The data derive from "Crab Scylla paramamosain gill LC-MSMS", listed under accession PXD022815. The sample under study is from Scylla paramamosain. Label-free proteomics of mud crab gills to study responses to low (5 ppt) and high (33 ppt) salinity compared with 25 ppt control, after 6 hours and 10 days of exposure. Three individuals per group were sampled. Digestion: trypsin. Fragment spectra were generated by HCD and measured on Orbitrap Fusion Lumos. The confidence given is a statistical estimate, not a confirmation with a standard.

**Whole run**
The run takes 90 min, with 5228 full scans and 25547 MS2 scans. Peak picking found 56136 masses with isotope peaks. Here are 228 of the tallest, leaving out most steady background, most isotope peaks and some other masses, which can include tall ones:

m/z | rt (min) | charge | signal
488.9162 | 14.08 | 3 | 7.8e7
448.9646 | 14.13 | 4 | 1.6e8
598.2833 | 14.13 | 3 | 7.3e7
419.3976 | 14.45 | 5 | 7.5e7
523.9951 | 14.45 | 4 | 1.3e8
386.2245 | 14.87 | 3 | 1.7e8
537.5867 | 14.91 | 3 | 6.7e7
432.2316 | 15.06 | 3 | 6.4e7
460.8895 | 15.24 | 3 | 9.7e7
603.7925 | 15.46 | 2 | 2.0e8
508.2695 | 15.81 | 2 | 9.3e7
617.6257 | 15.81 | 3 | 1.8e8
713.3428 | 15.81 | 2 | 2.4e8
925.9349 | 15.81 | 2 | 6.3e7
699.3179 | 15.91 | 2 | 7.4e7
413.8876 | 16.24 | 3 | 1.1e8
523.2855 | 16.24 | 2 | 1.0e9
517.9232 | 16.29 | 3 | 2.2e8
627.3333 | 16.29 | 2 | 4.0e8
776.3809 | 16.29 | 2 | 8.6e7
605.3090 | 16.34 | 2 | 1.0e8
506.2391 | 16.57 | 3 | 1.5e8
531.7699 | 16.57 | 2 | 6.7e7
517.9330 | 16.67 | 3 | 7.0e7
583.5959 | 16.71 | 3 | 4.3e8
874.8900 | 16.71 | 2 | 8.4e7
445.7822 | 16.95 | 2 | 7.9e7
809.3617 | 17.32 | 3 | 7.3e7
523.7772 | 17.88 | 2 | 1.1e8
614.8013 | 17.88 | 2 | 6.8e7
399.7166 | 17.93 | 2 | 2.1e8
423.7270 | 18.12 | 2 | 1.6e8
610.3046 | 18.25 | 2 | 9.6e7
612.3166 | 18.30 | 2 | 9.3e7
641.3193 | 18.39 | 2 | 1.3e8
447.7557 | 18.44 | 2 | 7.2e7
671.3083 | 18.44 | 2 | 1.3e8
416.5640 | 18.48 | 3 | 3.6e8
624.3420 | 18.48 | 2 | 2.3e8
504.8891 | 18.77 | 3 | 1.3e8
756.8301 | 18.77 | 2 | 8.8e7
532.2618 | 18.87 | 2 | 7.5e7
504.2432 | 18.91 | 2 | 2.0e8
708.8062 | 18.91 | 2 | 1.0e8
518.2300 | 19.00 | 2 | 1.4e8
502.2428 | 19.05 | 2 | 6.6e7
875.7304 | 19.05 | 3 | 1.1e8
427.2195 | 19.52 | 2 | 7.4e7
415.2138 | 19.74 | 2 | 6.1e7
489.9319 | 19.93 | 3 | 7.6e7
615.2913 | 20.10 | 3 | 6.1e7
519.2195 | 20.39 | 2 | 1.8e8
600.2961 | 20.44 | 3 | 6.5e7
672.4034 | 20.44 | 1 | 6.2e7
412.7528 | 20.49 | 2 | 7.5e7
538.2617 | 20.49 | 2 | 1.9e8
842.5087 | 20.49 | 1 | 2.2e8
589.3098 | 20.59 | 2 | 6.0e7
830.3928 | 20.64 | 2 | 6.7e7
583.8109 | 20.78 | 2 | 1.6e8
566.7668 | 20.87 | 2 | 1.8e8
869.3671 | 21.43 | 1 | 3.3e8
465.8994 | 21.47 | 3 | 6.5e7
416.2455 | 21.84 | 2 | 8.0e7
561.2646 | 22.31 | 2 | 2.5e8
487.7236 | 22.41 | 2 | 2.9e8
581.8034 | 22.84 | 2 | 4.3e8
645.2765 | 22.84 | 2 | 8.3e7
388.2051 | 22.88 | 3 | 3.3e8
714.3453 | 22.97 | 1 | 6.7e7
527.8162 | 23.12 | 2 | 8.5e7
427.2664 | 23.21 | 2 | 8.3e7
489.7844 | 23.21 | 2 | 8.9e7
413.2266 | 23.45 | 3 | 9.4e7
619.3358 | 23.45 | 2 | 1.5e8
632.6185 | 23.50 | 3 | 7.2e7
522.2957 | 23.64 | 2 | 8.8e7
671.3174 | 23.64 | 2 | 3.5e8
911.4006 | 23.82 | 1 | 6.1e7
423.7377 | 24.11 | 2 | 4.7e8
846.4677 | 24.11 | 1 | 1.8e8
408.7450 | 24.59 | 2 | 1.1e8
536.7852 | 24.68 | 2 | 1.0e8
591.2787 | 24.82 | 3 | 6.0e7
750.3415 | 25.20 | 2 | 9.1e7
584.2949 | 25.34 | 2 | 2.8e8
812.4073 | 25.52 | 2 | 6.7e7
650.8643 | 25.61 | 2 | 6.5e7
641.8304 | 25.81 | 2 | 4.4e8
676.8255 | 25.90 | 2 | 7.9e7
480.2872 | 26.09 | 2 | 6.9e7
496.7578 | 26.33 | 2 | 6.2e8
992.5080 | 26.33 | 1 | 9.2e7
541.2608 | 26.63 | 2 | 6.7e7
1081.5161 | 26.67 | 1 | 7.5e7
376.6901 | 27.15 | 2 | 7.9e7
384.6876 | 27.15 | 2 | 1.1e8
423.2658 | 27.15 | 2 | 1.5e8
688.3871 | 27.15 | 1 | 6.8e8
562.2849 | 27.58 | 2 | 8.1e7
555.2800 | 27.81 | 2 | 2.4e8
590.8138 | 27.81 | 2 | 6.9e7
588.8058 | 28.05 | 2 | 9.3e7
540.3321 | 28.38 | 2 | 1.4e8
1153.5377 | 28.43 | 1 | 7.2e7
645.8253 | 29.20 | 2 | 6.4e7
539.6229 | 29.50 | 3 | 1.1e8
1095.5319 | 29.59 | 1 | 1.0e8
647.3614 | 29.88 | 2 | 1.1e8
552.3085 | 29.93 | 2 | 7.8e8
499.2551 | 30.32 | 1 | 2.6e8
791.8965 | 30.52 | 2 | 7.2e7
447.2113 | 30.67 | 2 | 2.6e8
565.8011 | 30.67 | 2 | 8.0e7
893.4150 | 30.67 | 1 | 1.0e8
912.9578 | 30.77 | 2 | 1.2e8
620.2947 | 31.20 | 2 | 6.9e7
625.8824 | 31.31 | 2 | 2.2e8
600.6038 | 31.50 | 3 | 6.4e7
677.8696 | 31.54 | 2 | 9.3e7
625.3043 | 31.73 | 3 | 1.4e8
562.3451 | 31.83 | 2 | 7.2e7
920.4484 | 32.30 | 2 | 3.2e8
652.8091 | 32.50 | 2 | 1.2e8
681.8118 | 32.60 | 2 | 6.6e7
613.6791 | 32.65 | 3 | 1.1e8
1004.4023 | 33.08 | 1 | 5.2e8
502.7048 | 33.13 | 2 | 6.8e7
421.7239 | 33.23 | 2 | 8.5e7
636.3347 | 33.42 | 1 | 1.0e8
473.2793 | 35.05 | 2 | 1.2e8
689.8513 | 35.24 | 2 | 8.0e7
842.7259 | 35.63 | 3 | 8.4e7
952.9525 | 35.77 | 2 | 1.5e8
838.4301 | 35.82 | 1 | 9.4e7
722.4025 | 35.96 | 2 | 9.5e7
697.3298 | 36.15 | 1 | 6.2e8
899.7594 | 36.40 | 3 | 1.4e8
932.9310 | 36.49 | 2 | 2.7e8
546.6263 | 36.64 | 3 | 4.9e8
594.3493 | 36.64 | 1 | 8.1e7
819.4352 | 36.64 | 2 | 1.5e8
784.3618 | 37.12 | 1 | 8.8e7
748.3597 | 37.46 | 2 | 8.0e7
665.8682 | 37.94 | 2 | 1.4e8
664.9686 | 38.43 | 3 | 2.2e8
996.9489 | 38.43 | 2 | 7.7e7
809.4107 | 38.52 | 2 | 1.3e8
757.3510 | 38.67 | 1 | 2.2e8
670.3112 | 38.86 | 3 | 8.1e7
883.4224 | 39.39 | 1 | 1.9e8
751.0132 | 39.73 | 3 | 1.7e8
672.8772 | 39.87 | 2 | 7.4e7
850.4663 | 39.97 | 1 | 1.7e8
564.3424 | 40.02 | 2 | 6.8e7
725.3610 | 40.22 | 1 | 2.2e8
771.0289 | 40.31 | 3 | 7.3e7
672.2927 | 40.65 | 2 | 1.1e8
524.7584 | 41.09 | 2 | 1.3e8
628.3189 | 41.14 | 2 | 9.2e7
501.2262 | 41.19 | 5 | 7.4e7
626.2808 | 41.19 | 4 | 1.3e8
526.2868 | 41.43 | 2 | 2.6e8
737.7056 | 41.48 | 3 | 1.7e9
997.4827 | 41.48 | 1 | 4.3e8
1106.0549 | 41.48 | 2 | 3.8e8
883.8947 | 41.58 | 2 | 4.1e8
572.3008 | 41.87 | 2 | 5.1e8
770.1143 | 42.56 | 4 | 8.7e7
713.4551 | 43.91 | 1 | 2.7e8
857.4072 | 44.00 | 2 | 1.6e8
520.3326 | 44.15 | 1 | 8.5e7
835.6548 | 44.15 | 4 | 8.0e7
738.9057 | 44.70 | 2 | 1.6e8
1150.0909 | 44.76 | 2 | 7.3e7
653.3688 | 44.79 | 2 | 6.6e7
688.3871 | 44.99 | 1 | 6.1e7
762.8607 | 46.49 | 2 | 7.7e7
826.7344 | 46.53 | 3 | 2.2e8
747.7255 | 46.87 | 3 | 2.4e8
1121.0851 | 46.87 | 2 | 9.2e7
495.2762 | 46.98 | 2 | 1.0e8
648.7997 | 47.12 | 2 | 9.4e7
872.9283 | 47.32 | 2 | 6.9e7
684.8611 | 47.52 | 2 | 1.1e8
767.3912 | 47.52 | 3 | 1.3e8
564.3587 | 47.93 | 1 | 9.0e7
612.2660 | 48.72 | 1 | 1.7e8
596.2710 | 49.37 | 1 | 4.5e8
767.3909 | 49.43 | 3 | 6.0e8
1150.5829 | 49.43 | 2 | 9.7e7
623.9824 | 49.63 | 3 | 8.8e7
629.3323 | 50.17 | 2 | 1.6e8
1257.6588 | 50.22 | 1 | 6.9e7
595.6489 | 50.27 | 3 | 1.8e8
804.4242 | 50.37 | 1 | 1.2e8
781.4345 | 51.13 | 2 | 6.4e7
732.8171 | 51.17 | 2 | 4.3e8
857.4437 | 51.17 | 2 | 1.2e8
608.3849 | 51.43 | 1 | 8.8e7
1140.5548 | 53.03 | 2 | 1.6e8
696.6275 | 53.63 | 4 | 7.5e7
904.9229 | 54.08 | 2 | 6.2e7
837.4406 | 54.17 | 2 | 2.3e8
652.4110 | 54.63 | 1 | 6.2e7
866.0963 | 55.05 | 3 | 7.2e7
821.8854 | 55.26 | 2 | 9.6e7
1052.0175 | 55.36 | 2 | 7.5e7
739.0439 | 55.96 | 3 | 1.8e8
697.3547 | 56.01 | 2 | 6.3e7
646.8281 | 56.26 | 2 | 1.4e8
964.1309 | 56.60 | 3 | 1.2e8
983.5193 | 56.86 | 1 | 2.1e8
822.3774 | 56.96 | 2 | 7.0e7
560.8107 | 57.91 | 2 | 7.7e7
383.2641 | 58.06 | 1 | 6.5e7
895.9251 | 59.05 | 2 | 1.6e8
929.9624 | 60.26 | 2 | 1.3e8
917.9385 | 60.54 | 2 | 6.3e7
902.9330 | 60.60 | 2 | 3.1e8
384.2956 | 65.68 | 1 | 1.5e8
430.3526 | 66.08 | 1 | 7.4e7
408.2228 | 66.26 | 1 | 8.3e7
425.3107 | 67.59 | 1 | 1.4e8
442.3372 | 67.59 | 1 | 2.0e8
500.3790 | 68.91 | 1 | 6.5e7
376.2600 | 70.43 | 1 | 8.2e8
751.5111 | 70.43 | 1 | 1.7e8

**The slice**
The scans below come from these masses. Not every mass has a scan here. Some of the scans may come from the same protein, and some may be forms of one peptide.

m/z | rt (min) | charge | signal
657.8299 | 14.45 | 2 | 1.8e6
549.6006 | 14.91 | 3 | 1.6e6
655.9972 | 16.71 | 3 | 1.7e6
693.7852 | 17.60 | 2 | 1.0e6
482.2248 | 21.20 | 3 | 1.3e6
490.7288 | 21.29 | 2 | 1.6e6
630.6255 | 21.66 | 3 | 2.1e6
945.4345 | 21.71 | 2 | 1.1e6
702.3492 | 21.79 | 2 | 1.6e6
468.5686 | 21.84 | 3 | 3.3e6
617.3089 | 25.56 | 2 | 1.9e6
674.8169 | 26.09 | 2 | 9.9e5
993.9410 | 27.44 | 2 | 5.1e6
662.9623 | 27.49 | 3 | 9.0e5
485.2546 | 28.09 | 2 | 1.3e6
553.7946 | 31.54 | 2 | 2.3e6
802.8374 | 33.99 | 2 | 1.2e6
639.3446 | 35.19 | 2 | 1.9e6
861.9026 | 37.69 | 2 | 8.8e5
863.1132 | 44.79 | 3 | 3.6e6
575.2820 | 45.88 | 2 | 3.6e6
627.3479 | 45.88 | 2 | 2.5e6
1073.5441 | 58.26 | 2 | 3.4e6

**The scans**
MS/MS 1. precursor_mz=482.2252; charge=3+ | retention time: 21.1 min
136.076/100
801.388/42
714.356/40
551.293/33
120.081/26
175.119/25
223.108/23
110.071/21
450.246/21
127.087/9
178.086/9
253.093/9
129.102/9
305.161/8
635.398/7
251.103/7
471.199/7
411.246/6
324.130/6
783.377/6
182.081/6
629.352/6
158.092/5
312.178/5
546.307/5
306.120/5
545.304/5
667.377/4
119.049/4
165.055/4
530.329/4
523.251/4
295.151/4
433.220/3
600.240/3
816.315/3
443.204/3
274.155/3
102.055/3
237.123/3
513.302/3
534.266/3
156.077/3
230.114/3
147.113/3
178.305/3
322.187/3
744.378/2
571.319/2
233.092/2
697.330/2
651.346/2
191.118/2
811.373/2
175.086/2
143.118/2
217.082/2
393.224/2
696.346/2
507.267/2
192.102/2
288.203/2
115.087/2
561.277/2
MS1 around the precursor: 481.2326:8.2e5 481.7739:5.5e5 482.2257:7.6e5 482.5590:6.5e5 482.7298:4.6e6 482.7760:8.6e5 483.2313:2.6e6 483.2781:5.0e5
Annotation: y1 175.119; y2 312.178; y3 411.246; y5 629.352; y6 744.378; y9^2 561.277; b2 253.093; b3 324.130; b4 471.199; b5 600.240; b7 816.315; y1-NH3 158.092; y2-NH3 295.151; b3-H2O 306.120; a4 443.204; imm E 102.055; imm H 110.071; imm F 120.081
Proposed sequence: HDAFETDFAVHR
ID confidence: almost certain, 99%
Next best: none
Protein: Spectrin alpha chain (O3P69_001268, A0AAW0UPI8)

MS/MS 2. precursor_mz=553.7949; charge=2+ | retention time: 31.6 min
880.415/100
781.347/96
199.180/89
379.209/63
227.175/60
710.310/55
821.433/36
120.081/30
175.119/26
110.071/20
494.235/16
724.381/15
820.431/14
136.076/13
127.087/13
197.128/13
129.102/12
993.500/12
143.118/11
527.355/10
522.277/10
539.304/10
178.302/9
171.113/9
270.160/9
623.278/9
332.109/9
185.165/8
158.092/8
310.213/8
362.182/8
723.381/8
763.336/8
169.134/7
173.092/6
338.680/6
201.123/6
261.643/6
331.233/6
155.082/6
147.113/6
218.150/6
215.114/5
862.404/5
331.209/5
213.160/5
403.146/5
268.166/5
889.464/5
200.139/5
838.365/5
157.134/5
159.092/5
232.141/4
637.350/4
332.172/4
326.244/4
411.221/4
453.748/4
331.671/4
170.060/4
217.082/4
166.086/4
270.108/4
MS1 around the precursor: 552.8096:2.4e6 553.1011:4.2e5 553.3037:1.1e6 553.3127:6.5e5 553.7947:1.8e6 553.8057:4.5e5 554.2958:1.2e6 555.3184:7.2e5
Annotation: y1 175.119; y2 232.141; y3 379.209; y4 494.235; y5 623.278; y6 710.310; y7 781.347; y8 880.415; y9 993.500; b2 227.175; b3 326.244; y1-NH3 158.092; y2-NH3 215.114; y3-NH3 362.182; y7-H2O 763.336; y8-H2O 862.404; a2 199.180; internal VA-CO 143.118; internal VA 171.113; internal LV-CO 185.165; internal LV 213.160; internal SE 217.082; internal SED 332.109; internal ASED 403.146; imm F 120.081
Proposed sequence: LLVASEDFGR
ID confidence: almost certain, 99%
Next best: none
Protein: Spectrin alpha chain (O3P69_001268, A0AAW0UPI8)

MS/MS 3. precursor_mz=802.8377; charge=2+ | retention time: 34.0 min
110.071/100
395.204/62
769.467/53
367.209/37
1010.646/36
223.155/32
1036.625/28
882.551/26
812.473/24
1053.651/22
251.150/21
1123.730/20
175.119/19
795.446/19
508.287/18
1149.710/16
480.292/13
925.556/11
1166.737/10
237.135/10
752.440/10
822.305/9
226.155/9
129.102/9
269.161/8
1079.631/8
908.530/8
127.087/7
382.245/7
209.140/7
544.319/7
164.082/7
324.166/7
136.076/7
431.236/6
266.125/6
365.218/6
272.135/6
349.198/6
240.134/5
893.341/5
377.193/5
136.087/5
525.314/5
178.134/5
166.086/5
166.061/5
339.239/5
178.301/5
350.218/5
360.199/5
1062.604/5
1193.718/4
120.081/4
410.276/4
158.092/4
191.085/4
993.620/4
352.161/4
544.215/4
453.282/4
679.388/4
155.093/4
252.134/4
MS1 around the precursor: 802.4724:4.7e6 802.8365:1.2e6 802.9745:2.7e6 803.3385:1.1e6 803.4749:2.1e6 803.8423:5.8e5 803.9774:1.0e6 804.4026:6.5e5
Annotation: y1 166.086; b2 266.125; b4 544.215; b6 822.305; b7 893.341; imm H 110.071; imm F 120.081; imm Y 136.076
Proposed sequence: HQYDYDAQTVM[Oxidation]AF
ID confidence: about even, 40%
Next best: another sequence or form [about even, 60%]
Protein: Xylose isomerase (O3P69_002991, A0AAW0UMC4), if the peptide is right

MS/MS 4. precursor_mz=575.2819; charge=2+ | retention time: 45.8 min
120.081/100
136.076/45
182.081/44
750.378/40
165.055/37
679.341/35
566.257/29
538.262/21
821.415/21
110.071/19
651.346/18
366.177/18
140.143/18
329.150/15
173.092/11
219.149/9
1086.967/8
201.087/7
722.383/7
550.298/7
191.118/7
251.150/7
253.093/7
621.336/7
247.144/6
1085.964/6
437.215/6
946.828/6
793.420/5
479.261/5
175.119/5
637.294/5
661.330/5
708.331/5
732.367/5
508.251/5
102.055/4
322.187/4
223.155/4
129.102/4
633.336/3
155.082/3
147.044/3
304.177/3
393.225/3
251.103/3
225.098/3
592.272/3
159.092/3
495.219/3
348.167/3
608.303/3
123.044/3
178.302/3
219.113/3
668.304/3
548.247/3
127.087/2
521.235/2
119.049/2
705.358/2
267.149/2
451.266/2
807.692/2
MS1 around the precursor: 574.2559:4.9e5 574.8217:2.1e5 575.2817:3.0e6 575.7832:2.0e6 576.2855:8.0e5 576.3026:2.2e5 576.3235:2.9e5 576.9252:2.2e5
Annotation: y1 182.081; y2 329.150; b2 201.087; b5 566.257; b6 679.341; b7 750.378; b8 821.415; b5-H2O 548.247; b6-H2O 661.330; b7-H2O 732.367; a2 173.092; a5 538.262; a6 651.346; a7 722.383; a8 793.420; internal AF-CO 191.118; internal AF 219.113; internal HL-CO 223.155; internal DH-CO 225.098; internal HL 251.150; internal DH 253.093; internal HLA 322.187; internal LDH 366.177; internal HLAA 393.225; internal DHLA 437.215; internal LDHL 479.261; internal ELDH 495.219; imm E 102.055; imm H 110.071; imm F 120.081; imm Y 136.076
Proposed sequence: AELDHLAAFY
ID confidence: almost certain, 99%
Next best: none
Protein: Xylose isomerase (O3P69_002991, A0AAW0UMC4)

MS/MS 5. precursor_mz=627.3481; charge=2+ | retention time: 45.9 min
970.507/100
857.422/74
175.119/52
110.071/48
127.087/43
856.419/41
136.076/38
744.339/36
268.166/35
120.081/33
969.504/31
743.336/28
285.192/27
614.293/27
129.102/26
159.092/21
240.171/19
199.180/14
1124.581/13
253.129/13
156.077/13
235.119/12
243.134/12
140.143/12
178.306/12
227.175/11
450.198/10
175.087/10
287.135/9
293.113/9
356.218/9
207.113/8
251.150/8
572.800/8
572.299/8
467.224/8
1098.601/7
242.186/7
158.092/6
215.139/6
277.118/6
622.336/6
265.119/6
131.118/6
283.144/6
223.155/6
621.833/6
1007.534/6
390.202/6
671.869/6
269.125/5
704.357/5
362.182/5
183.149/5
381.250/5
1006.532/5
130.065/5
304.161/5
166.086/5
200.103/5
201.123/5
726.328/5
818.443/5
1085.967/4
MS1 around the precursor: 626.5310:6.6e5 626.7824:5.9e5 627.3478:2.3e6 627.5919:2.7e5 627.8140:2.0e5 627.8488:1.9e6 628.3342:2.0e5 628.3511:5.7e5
Annotation: y1 175.119; y2 304.161; y3 467.224; y4 614.293; y5 743.336; y6 856.419; y7 969.504; b2 285.192; y1-NH3 158.092; y2-NH3 287.135; y3-NH3 450.198; b2-NH3 268.166; b3-NH3 381.250; internal IIE 356.218; internal IEF 390.202; imm F 120.081; imm Y 136.076
Proposed sequence: LK[Carbamyl]IIEFYER
ID confidence: more likely than not, 75%
Next best: [Carbamyl]-LKIIEFYER [less likely, 10%]
Localization is not certain.
Protein: Uncharacterized protein (O3P69_015884, A0AAW0T7W8)

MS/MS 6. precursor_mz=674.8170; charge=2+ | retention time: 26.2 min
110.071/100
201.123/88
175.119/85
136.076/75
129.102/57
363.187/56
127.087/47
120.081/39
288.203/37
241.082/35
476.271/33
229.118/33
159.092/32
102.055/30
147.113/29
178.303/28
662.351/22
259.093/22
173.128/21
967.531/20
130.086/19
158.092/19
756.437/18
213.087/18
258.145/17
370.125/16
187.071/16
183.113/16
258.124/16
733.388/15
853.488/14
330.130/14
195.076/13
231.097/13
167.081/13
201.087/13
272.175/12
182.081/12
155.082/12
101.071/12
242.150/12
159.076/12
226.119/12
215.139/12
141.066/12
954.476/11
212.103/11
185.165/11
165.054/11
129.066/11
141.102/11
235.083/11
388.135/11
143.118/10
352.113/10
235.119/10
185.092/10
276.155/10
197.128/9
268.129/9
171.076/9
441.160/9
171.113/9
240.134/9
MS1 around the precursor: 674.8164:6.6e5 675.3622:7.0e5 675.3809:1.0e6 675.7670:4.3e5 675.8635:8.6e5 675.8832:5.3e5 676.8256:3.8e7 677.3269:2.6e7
Annotation: y1 147.113; y2 276.155; y3 363.187; y4 476.271; y5 662.351; y6 733.388; b2 229.118; y1-H2O 129.102; y1-NH3 130.086; y2-H2O 258.145; a2 201.123; internal EEA 330.130; internal EEE-H2O 370.125; internal EEE 388.135; imm E 102.055; imm W 159.092
Proposed sequence: VEEEEAWISEK
ID confidence: almost certain, 99%
Next best: none
Protein: Spectrin alpha chain (O3P69_001268, A0AAW0UPI8)

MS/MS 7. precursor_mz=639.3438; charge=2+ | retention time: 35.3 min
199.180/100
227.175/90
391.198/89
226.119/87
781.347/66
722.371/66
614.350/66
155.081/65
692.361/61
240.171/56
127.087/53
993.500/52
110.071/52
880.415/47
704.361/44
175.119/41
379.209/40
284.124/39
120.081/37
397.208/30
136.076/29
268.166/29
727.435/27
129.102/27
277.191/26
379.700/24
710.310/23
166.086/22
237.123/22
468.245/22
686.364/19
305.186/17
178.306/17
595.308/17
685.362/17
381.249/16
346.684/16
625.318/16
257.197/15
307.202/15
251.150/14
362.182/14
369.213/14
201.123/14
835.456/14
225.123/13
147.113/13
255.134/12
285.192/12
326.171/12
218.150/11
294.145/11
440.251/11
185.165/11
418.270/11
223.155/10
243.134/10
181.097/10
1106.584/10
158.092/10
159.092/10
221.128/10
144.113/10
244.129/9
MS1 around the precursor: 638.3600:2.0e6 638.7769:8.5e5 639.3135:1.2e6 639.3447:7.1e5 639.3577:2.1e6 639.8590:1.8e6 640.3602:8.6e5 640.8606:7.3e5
Compared with scan 2, this peptide measures about 171.10 Da heavier. Shared peaks include that scan's y1, y3, y6, y7, y8 and y9.
Annotation: y1 175.119; y3 379.209; y6 710.310; y7 781.347; y8 880.415; y9 993.500; y10 1106.584; b2 285.192; y1-NH3 158.092; y3-NH3 362.182; b2-NH3 268.166; b3-NH3 381.249; a1 144.113; a2 257.197; imm F 120.081
Proposed sequence: K[Carbamyl]LLVASEDFGR
ID confidence: about even, 50%
Next best: [Carbamyl]-KLLVASEDFGR [less likely, 35%]
Localization is not certain.
Protein: Spectrin alpha chain (O3P69_001268, A0AAW0UPI8)

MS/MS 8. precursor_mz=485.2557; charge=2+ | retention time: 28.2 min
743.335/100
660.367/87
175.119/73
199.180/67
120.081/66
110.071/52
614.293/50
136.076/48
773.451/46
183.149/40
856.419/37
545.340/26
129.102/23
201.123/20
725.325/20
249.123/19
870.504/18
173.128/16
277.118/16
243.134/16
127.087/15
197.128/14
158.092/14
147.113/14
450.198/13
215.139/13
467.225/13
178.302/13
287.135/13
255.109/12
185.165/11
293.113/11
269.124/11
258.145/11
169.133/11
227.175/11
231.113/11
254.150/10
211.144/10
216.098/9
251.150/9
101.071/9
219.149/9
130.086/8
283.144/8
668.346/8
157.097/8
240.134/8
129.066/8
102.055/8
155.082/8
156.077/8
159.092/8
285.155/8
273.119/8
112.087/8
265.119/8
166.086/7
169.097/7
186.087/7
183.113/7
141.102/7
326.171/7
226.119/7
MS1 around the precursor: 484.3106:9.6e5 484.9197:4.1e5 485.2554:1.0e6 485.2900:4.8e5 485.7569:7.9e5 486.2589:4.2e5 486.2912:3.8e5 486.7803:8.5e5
Annotation: y1 175.119; y3 467.225; y4 614.293; y5 743.335; y6 856.419; b2 227.175; y1-NH3 158.092; y2-NH3 287.135; y3-NH3 450.198; y5-H2O 725.325; a2 199.180; internal IE-CO 215.139; internal IE 243.134; internal EF-CO 249.123; internal YE-CO 265.119; internal EF 277.118; internal YE 293.113; imm E 102.055; imm R-NH3 112.087; imm F 120.081; imm Y 136.076
Proposed sequence: IIEFYER
ID confidence: almost certain, 99%
Next best: none
Protein: Uncharacterized protein (O3P69_015884, A0AAW0T7W8)

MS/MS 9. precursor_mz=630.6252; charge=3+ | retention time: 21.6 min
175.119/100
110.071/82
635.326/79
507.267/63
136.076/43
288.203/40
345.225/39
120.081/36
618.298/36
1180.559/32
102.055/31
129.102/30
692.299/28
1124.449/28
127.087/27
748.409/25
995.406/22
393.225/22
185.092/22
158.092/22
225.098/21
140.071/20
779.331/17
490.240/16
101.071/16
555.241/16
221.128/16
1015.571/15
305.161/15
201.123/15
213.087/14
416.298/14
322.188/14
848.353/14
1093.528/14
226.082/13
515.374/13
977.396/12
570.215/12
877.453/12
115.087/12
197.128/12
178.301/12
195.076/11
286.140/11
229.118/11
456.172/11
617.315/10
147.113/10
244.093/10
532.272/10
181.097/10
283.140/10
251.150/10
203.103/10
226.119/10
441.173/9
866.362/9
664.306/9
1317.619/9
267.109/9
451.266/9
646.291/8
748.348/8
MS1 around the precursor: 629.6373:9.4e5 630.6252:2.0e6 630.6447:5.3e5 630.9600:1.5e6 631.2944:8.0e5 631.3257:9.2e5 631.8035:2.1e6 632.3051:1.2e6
Annotation: y1 175.119; y2 322.188; y3 393.225; y4 507.267; y5 635.326; y6 748.409; y7 877.453; y9 1093.528; y10 1180.559; y11 1317.619; b12^2 692.299; y1-NH3 158.092; y2-NH3 305.161; y4-NH3 490.240; y5-NH3 618.298; b2-H2O 213.087; b4-H2O 456.172; b5-H2O 555.241; b7-H2O 779.331; b8-H2O 866.362; b9-H2O 995.406; b10-H2O 1124.449; a1 102.055; a2 203.103; internal HS 225.098; internal EN-H2O 226.082; internal EN 244.093; internal HSSE 441.173; imm Q 101.071; imm H 110.071; imm F 120.081
Proposed sequence: ETENVHSSEEIQNAFR
ID confidence: almost certain, 99%
Next best: none
Protein: Spectrin alpha chain (O3P69_001268, A0AAW0UPI8)

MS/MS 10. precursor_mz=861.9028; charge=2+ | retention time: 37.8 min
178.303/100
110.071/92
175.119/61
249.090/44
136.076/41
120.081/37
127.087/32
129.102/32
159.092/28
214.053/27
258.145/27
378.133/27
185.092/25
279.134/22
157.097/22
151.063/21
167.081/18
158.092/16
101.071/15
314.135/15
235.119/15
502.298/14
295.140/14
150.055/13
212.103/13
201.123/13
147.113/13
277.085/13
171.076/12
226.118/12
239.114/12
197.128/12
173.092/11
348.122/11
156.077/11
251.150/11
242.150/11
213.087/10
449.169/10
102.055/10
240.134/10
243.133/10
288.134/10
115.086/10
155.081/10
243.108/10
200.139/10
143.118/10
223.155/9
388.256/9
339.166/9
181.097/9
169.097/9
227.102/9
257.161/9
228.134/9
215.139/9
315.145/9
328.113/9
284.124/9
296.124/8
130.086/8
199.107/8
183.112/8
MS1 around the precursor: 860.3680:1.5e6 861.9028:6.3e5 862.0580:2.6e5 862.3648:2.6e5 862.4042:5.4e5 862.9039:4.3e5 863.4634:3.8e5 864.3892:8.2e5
Annotation: y1 147.113; y3 388.256; y4 502.298; b2 249.090; b3 378.133; b4 449.169; y1-H2O 129.102; y1-NH3 130.086; y2-H2O 257.161; y2-NH3 258.145; b2-CH4SO 185.092; b3-CH4SO 314.135; imm Q 101.071; imm E 102.055; imm W 159.092
Proposed sequence: TM[Oxidation]EALEDTWQNLQK
ID confidence: more likely than not, 75%
Next best: another sequence or form [less likely, 25%]
Protein: Spectrin alpha chain (O3P69_001268, A0AAW0UPI8), if the peptide is right

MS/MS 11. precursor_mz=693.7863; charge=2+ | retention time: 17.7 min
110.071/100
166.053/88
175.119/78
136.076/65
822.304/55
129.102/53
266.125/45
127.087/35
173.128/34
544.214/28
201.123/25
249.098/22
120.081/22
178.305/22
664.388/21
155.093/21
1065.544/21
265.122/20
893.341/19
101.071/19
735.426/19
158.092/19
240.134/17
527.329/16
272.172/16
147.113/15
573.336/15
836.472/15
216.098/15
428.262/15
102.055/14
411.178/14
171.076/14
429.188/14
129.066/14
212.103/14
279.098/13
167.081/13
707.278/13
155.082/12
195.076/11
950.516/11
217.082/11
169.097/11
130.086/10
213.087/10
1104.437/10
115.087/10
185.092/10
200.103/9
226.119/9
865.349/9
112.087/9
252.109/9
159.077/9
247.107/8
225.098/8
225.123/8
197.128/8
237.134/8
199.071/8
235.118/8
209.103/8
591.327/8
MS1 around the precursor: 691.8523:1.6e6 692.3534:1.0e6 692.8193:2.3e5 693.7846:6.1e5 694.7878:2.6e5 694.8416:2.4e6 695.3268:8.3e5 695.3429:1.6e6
Annotation: y1 166.053; y2 265.122; b2 266.125; b3 429.188; b4 544.214; b5 707.278; b6 822.304; b7 893.341; y1-CH4SO 102.055; y2-CH4SO 201.123; b2-NH3 249.098; b3-H2O 411.178; b9-H2O 1104.437; a7 865.349; imm Q 101.071; imm H 110.071; imm Y 136.076
Proposed sequence: HQYDYDAQTVM[Oxidation]
ID confidence: almost certain, 99%
Next best: none
Protein: Xylose isomerase (O3P69_002991, A0AAW0UMC4)

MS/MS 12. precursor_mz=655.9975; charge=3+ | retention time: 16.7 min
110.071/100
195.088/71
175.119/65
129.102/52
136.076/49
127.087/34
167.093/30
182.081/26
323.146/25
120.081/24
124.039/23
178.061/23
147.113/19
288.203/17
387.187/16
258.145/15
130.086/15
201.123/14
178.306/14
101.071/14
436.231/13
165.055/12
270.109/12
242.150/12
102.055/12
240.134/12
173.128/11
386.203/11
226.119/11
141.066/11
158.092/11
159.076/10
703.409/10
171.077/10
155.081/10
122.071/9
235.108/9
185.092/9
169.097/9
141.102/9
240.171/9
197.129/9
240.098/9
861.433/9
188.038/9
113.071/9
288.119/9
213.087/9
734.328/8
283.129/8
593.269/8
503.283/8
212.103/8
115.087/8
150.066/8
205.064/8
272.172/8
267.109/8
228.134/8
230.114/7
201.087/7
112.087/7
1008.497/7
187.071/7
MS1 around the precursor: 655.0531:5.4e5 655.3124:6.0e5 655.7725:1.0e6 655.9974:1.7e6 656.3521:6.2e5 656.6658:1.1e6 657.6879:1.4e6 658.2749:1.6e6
Annotation: y1 147.113; y4 503.283; y8 861.433; y9 1008.497; b2 195.088; b3 323.146; b4 436.231; y1-H2O 129.102; y1-NH3 130.086; y2-H2O 258.145; y3-H2O 386.203; y3-NH3 387.187; a2 167.093; internal ASA-H2O 212.103; internal ASA 230.114; internal SAE-H2O 270.109; internal SAE 288.119; imm Q 101.071; imm E 102.055; imm H 110.071; imm F 120.081
Proposed sequence: GHQLLQSGHFASAEVQEK
ID confidence: highly likely, 90%
Next best: none
Protein: Spectrin alpha chain (O3P69_001268, A0AAW0UPI8)

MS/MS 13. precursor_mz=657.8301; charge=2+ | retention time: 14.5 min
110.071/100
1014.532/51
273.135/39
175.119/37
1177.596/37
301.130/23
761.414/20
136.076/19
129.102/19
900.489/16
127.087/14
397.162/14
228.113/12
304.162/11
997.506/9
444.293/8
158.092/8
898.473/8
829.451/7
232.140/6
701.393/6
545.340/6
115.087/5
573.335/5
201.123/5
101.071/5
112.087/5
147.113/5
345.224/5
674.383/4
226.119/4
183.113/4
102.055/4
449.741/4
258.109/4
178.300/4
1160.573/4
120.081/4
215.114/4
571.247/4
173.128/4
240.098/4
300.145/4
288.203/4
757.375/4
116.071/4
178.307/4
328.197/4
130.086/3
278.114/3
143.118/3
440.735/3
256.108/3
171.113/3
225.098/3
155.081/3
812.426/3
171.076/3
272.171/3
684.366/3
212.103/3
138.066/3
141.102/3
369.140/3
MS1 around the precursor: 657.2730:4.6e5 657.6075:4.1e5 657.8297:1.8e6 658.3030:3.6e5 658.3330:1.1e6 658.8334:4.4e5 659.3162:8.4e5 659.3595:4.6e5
Annotation: y1 175.119; y2 232.140; y3 345.224; y4 444.293; y5 573.335; y6 701.393; y7 829.451; y8 900.489; y9 1014.532; y10 1177.596; b2 301.130; y1-NH3 158.092; y2-NH3 215.114; y3-NH3 328.197; y6-NH3 684.366; y7-NH3 812.426; y9-NH3 997.506; y10-NH3 1160.573; b3-H2O 397.162; a2 273.135; internal LG-CO 143.118; internal LG 171.113; internal QE-H2O 240.098; internal QE 258.109; internal YN 278.114; imm Q 101.071; imm E 102.055; imm H 110.071; imm R-NH3 112.087; imm Y 136.076
Proposed sequence: HYNAQQEVLGR
ID confidence: almost certain, 99%
Next best: none
Protein: Xylose isomerase (O3P69_002991, A0AAW0UMC4)

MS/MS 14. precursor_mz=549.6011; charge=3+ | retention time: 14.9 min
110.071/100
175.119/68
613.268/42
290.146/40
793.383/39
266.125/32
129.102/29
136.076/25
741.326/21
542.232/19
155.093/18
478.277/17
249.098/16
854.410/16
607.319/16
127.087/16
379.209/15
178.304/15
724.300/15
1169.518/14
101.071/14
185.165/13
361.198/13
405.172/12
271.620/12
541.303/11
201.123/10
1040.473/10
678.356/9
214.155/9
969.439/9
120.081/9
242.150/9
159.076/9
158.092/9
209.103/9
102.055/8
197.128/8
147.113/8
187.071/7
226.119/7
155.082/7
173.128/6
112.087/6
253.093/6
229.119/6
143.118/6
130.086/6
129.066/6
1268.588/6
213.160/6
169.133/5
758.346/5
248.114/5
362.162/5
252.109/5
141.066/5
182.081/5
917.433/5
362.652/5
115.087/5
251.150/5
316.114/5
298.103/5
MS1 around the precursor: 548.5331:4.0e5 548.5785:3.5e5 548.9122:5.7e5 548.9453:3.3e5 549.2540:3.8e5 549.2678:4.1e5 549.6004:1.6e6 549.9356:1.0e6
Annotation: y1 175.119; y2 290.146; y3 405.172; y4 542.232; y4^2 271.620; y5 613.268; y6 741.326; y7 854.410; y8 969.439; y9 1040.473; y10 1169.518; y11 1268.588; b2 266.125; b3 379.209; b4 478.277; b5 607.319; b6 678.356; b7 793.383; y1-NH3 158.092; y6-NH3 724.300; y6-H2O^2 362.162; y6-NH3^2 362.652; b2-H2O 248.114; b2-NH3 249.098; b3-H2O 361.198; internal AD-CO 159.076; internal LV-CO 185.165; internal AD 187.071; internal VE-CO 201.123; internal AH 209.103; internal LV 213.160; internal QL-CO 214.155; internal VE 229.119; internal QL 242.150; internal HD 253.093; internal EAD-H2O 298.103; internal EAD 316.114; imm Q 101.071; imm E 102.055; imm H 110.071; imm R-NH3 112.087
Proposed sequence: HQLVEADIQAHDDR
ID confidence: almost certain, 99%
Next best: none
Protein: Spectrin alpha chain (O3P69_001268, A0AAW0UPI8)

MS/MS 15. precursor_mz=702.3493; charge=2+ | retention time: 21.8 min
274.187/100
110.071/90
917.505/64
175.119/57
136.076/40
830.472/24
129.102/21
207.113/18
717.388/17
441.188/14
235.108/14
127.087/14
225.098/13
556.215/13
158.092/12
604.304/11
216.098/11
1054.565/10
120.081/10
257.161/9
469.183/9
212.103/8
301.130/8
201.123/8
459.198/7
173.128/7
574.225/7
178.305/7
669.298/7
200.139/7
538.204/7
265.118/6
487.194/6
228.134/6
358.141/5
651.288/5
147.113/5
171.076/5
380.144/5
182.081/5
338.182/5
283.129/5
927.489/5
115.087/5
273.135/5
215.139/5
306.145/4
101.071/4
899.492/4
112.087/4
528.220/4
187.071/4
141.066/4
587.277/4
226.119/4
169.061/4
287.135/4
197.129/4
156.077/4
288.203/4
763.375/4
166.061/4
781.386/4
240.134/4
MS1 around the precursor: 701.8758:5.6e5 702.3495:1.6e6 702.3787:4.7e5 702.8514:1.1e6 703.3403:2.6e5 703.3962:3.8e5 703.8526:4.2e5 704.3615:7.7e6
Annotation: y1 175.119; y2 274.187; y5 604.304; y6 717.388; y7 830.472; y8 917.505; y9 1054.565; b2 187.071; b4 487.194; b5 574.225; y1-NH3 158.092; y2-NH3 257.161; y5-NH3 587.277; y8-H2O 899.492; b2-H2O 169.061; b4-H2O 469.183; b5-H2O 556.215; b6-H2O 669.298; a4 459.198; internal SL-CO 173.128; internal IN-CO 200.139; internal SL 201.123; internal NT 216.098; internal HS 225.098; internal IN 228.134; internal YH-CO 273.135; internal YH 301.130; internal HSL 338.182; imm H 110.071; imm R-NH3 112.087; imm Y 136.076
Proposed sequence: EGYHSLINTDVR
ID confidence: almost certain, 99%
Next best: none
Protein: Xylose isomerase (O3P69_002991, A0AAW0UMC4)

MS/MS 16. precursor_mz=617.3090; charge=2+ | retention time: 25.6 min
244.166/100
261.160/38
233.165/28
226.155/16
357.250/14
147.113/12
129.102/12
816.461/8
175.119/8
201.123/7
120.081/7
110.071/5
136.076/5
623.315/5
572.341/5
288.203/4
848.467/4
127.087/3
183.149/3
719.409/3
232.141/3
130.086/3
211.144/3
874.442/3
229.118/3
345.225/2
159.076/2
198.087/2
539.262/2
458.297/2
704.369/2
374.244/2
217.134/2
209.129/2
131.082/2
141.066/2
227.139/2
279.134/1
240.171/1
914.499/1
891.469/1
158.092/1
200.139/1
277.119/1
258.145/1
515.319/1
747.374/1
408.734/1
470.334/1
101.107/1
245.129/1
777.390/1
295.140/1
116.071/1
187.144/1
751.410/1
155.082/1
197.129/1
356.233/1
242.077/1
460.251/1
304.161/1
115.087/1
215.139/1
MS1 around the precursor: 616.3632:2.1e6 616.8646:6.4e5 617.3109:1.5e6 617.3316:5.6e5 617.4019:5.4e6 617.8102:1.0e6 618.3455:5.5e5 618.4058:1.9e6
Annotation: y1 147.113; y4 458.297; y5 515.319; y6 572.341; y7 719.409; y8 816.461; y8^2 408.734; b2 159.076; y1-H2O 129.102; y1-NH3 130.086; b2-H2O 141.066; b3-H2O 198.087; a2 131.082; imm K 101.107; imm F 120.081
Proposed sequence: GTGSDPFGGPTIK
ID confidence: highly likely, 90%
Next best: none
Protein: Xylose isomerase (O3P69_002991, A0AAW0UMC4)

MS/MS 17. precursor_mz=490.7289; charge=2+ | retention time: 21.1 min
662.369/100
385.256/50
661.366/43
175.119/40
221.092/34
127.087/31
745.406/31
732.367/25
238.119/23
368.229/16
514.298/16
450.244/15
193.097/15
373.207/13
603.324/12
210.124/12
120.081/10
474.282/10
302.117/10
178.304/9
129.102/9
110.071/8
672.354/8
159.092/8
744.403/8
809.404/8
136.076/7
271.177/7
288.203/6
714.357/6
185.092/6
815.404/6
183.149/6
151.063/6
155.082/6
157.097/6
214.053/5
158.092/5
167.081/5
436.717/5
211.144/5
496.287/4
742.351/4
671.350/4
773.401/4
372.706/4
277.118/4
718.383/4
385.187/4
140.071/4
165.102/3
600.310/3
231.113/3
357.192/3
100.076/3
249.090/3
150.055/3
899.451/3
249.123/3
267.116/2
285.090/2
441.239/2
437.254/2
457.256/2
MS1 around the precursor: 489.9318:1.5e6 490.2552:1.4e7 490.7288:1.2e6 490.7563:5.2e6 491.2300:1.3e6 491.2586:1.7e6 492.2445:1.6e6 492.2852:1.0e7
Annotation: y1 175.119; y2 288.203; y3 474.282; y4 603.324; y5 732.367; b2 249.090; y1-NH3 158.092; y2-NH3 271.177; y3-NH3 457.256; y5-H2O 714.357; y6-CH4SO 815.404; b2-CH4SO 185.092; imm W 159.092
Proposed sequence: TM[Oxidation]EEWLR
ID confidence: almost certain, 99%
Next best: none
Protein: Xylose isomerase (O3P69_002991, A0AAW0UMC4)

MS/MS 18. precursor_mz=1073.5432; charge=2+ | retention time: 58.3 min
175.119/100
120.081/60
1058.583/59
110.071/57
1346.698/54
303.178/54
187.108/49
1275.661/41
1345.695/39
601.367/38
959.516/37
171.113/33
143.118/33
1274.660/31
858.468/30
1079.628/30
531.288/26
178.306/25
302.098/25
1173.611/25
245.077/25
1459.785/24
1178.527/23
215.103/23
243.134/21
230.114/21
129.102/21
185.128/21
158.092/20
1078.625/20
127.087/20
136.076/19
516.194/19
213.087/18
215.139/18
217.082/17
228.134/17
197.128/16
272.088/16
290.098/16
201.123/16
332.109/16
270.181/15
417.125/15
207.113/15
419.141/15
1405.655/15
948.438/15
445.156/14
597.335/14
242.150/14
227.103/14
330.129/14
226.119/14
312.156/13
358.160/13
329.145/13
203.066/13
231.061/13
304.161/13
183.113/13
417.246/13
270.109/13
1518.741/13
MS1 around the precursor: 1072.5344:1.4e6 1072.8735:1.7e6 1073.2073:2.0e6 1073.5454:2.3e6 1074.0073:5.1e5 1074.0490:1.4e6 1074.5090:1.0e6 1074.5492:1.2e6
Annotation: y1 175.119; y2 304.161; y3 417.246; y5 601.367; y8 858.468; y9 959.516; y10 1058.583; y11 1173.611; y12 1274.660; y13 1345.695; b2 171.113; b3 270.181; y1-NH3 158.092; a2 143.118; internal TGA 230.114; internal SSD-H2O 272.088; internal SSD 290.098; internal GAEA 329.145; internal SDE 332.109; internal DEL 358.160; internal SSDE 419.141; y12 iso1 1275.661; y13 iso1 1346.698
Proposed sequence: GLVSSDELATDVTGAEALLER
ID confidence: almost certain, 99%
Next best: none
Protein: Spectrin alpha chain (O3P69_001268, A0AAW0UPI8)

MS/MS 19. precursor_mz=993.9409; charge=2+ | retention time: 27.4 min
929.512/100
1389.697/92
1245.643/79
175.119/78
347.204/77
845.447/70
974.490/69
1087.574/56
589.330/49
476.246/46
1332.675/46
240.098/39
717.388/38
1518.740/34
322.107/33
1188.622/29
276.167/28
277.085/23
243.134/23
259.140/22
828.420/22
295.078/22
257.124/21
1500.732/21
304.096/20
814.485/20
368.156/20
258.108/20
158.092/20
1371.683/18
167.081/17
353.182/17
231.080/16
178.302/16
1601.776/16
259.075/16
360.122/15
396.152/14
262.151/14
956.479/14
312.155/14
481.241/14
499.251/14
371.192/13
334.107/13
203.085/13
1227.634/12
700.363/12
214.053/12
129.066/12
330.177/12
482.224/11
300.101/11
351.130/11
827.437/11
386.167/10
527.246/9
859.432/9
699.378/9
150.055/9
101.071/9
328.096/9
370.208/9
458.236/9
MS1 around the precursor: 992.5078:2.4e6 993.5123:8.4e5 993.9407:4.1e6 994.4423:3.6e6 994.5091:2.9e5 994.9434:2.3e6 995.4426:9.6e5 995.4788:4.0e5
Annotation: y1 175.119; y2 276.167; y3 347.204; y4 476.246; y5 589.330; y6 717.388; y7 845.447; y8 974.490; y9 1087.574; y10 1188.622; y11 1245.643; y12 1332.675; y13 1389.697; y14 1518.740; b3 322.107; y1-NH3 158.092; y2-NH3 259.140; y3-NH3 330.177; y4-H2O 458.236; y6-H2O 699.378; y6-NH3 700.363; y7-H2O 827.437; y7-NH3 828.420; y8-H2O 956.479; y11-H2O 1227.634; y13-H2O 1371.683; y14-H2O 1500.732; y15-CH4SO 1601.776; b3-CH4SO 258.108; b3-H2O 304.096; internal LE 243.134; internal QQ 257.124; internal M[Oxidation]E-H2O 259.075; internal M[Oxidation]E 277.085; internal M[Oxidation]M[Oxidation] 295.078; internal M[Oxidation]EG 334.107; internal LEQ-H2O 353.182; internal EQQ-H2O 368.156; internal QQL 370.208; internal LEQ 371.192; internal EQQ 386.167; internal LEQQ 499.251; imm Q 101.071
Proposed sequence: SSM[Oxidation]M[Oxidation]EGSGTLEQQLEATR
ID confidence: almost certain, 99%
Next best: none
Protein: Spectrin alpha chain (O3P69_001268, A0AAW0UPI8)

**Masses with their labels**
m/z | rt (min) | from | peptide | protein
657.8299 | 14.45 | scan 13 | HYNAQQEVLGR | Xylose isomerase (A0AAW0UMC4)
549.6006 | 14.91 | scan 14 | HQLVEADIQAHDDR | Spectrin alpha chain (A0AAW0UPI8)
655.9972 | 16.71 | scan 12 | GHQLLQSGHFASAEVQEK | Spectrin alpha chain (A0AAW0UPI8)
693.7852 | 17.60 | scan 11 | HQYDYDAQTVM[Oxidation] | Xylose isomerase (A0AAW0UMC4)
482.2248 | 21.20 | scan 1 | HDAFETDFAVHR | Spectrin alpha chain (A0AAW0UPI8)
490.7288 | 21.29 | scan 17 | TM[Oxidation]EEWLR | Xylose isomerase (A0AAW0UMC4)
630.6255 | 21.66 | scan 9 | ETENVHSSEEIQNAFR | Spectrin alpha chain (A0AAW0UPI8)
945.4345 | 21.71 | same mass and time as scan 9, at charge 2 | ETENVHSSEEIQNAFR | Spectrin alpha chain (A0AAW0UPI8)
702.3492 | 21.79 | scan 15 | EGYHSLINTDVR | Xylose isomerase (A0AAW0UMC4)
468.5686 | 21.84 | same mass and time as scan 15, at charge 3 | EGYHSLINTDVR | Xylose isomerase (A0AAW0UMC4)
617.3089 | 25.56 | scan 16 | GTGSDPFGGPTIK | Xylose isomerase (A0AAW0UMC4)
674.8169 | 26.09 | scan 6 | VEEEEAWISEK | Spectrin alpha chain (A0AAW0UPI8)
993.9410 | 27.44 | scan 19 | SSM[Oxidation]M[Oxidation]EGSGTLEQQLEATR | Spectrin alpha chain (A0AAW0UPI8)
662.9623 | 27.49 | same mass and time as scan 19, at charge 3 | SSM[Oxidation]M[Oxidation]EGSGTLEQQLEATR | Spectrin alpha chain (A0AAW0UPI8)
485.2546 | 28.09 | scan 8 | IIEFYER | Uncharacterized protein (A0AAW0T7W8)
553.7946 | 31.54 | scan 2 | LLVASEDFGR | Spectrin alpha chain (A0AAW0UPI8)
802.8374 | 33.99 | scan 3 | HQYDYDAQTVM[Oxidation]AF (only a guess) | Xylose isomerase (A0AAW0UMC4), if the peptide is right
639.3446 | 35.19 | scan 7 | K[Carbamyl]LLVASEDFGR (site uncertain) | Spectrin alpha chain (A0AAW0UPI8)
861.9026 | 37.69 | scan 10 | TM[Oxidation]EALEDTWQNLQK (uncertain) | Spectrin alpha chain (A0AAW0UPI8), if the peptide is right
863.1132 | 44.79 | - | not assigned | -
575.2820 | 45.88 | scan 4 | AELDHLAAFY | Xylose isomerase (A0AAW0UMC4)
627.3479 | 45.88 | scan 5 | LK[Carbamyl]IIEFYER (site uncertain) | Uncharacterized protein (A0AAW0T7W8)
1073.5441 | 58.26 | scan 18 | GLVSSDELATDVTGAEALLER | Spectrin alpha chain (A0AAW0UPI8)

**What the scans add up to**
- Scans 1, 2, 6, 7, 9, 12, 14, 18 and 19: 9 peptides of Spectrin alpha chain (O3P69_001268, A0AAW0UPI8). These scans cover residues 1308-1328, 1350-1367, 1648-1661, 1732-1742, 1827-1837, 1860-1871, 2188-2205 and 2355-2370 of its 2429 residues. Scan 10 may belong here too.
- Scans 4, 11, 13, 15, 16 and 17: 6 peptides of Xylose isomerase (O3P69_002991, A0AAW0UMC4). These scans cover residues 149-166, 177-189, 315-336 and 364-374 of its 559 residues. Scan 3 may belong here too.
- Scans 5 and 8: 2 peptides of Uncharacterized protein (O3P69_015884, A0AAW0T7W8). These scans cover residues 51-59 of its 227 residues.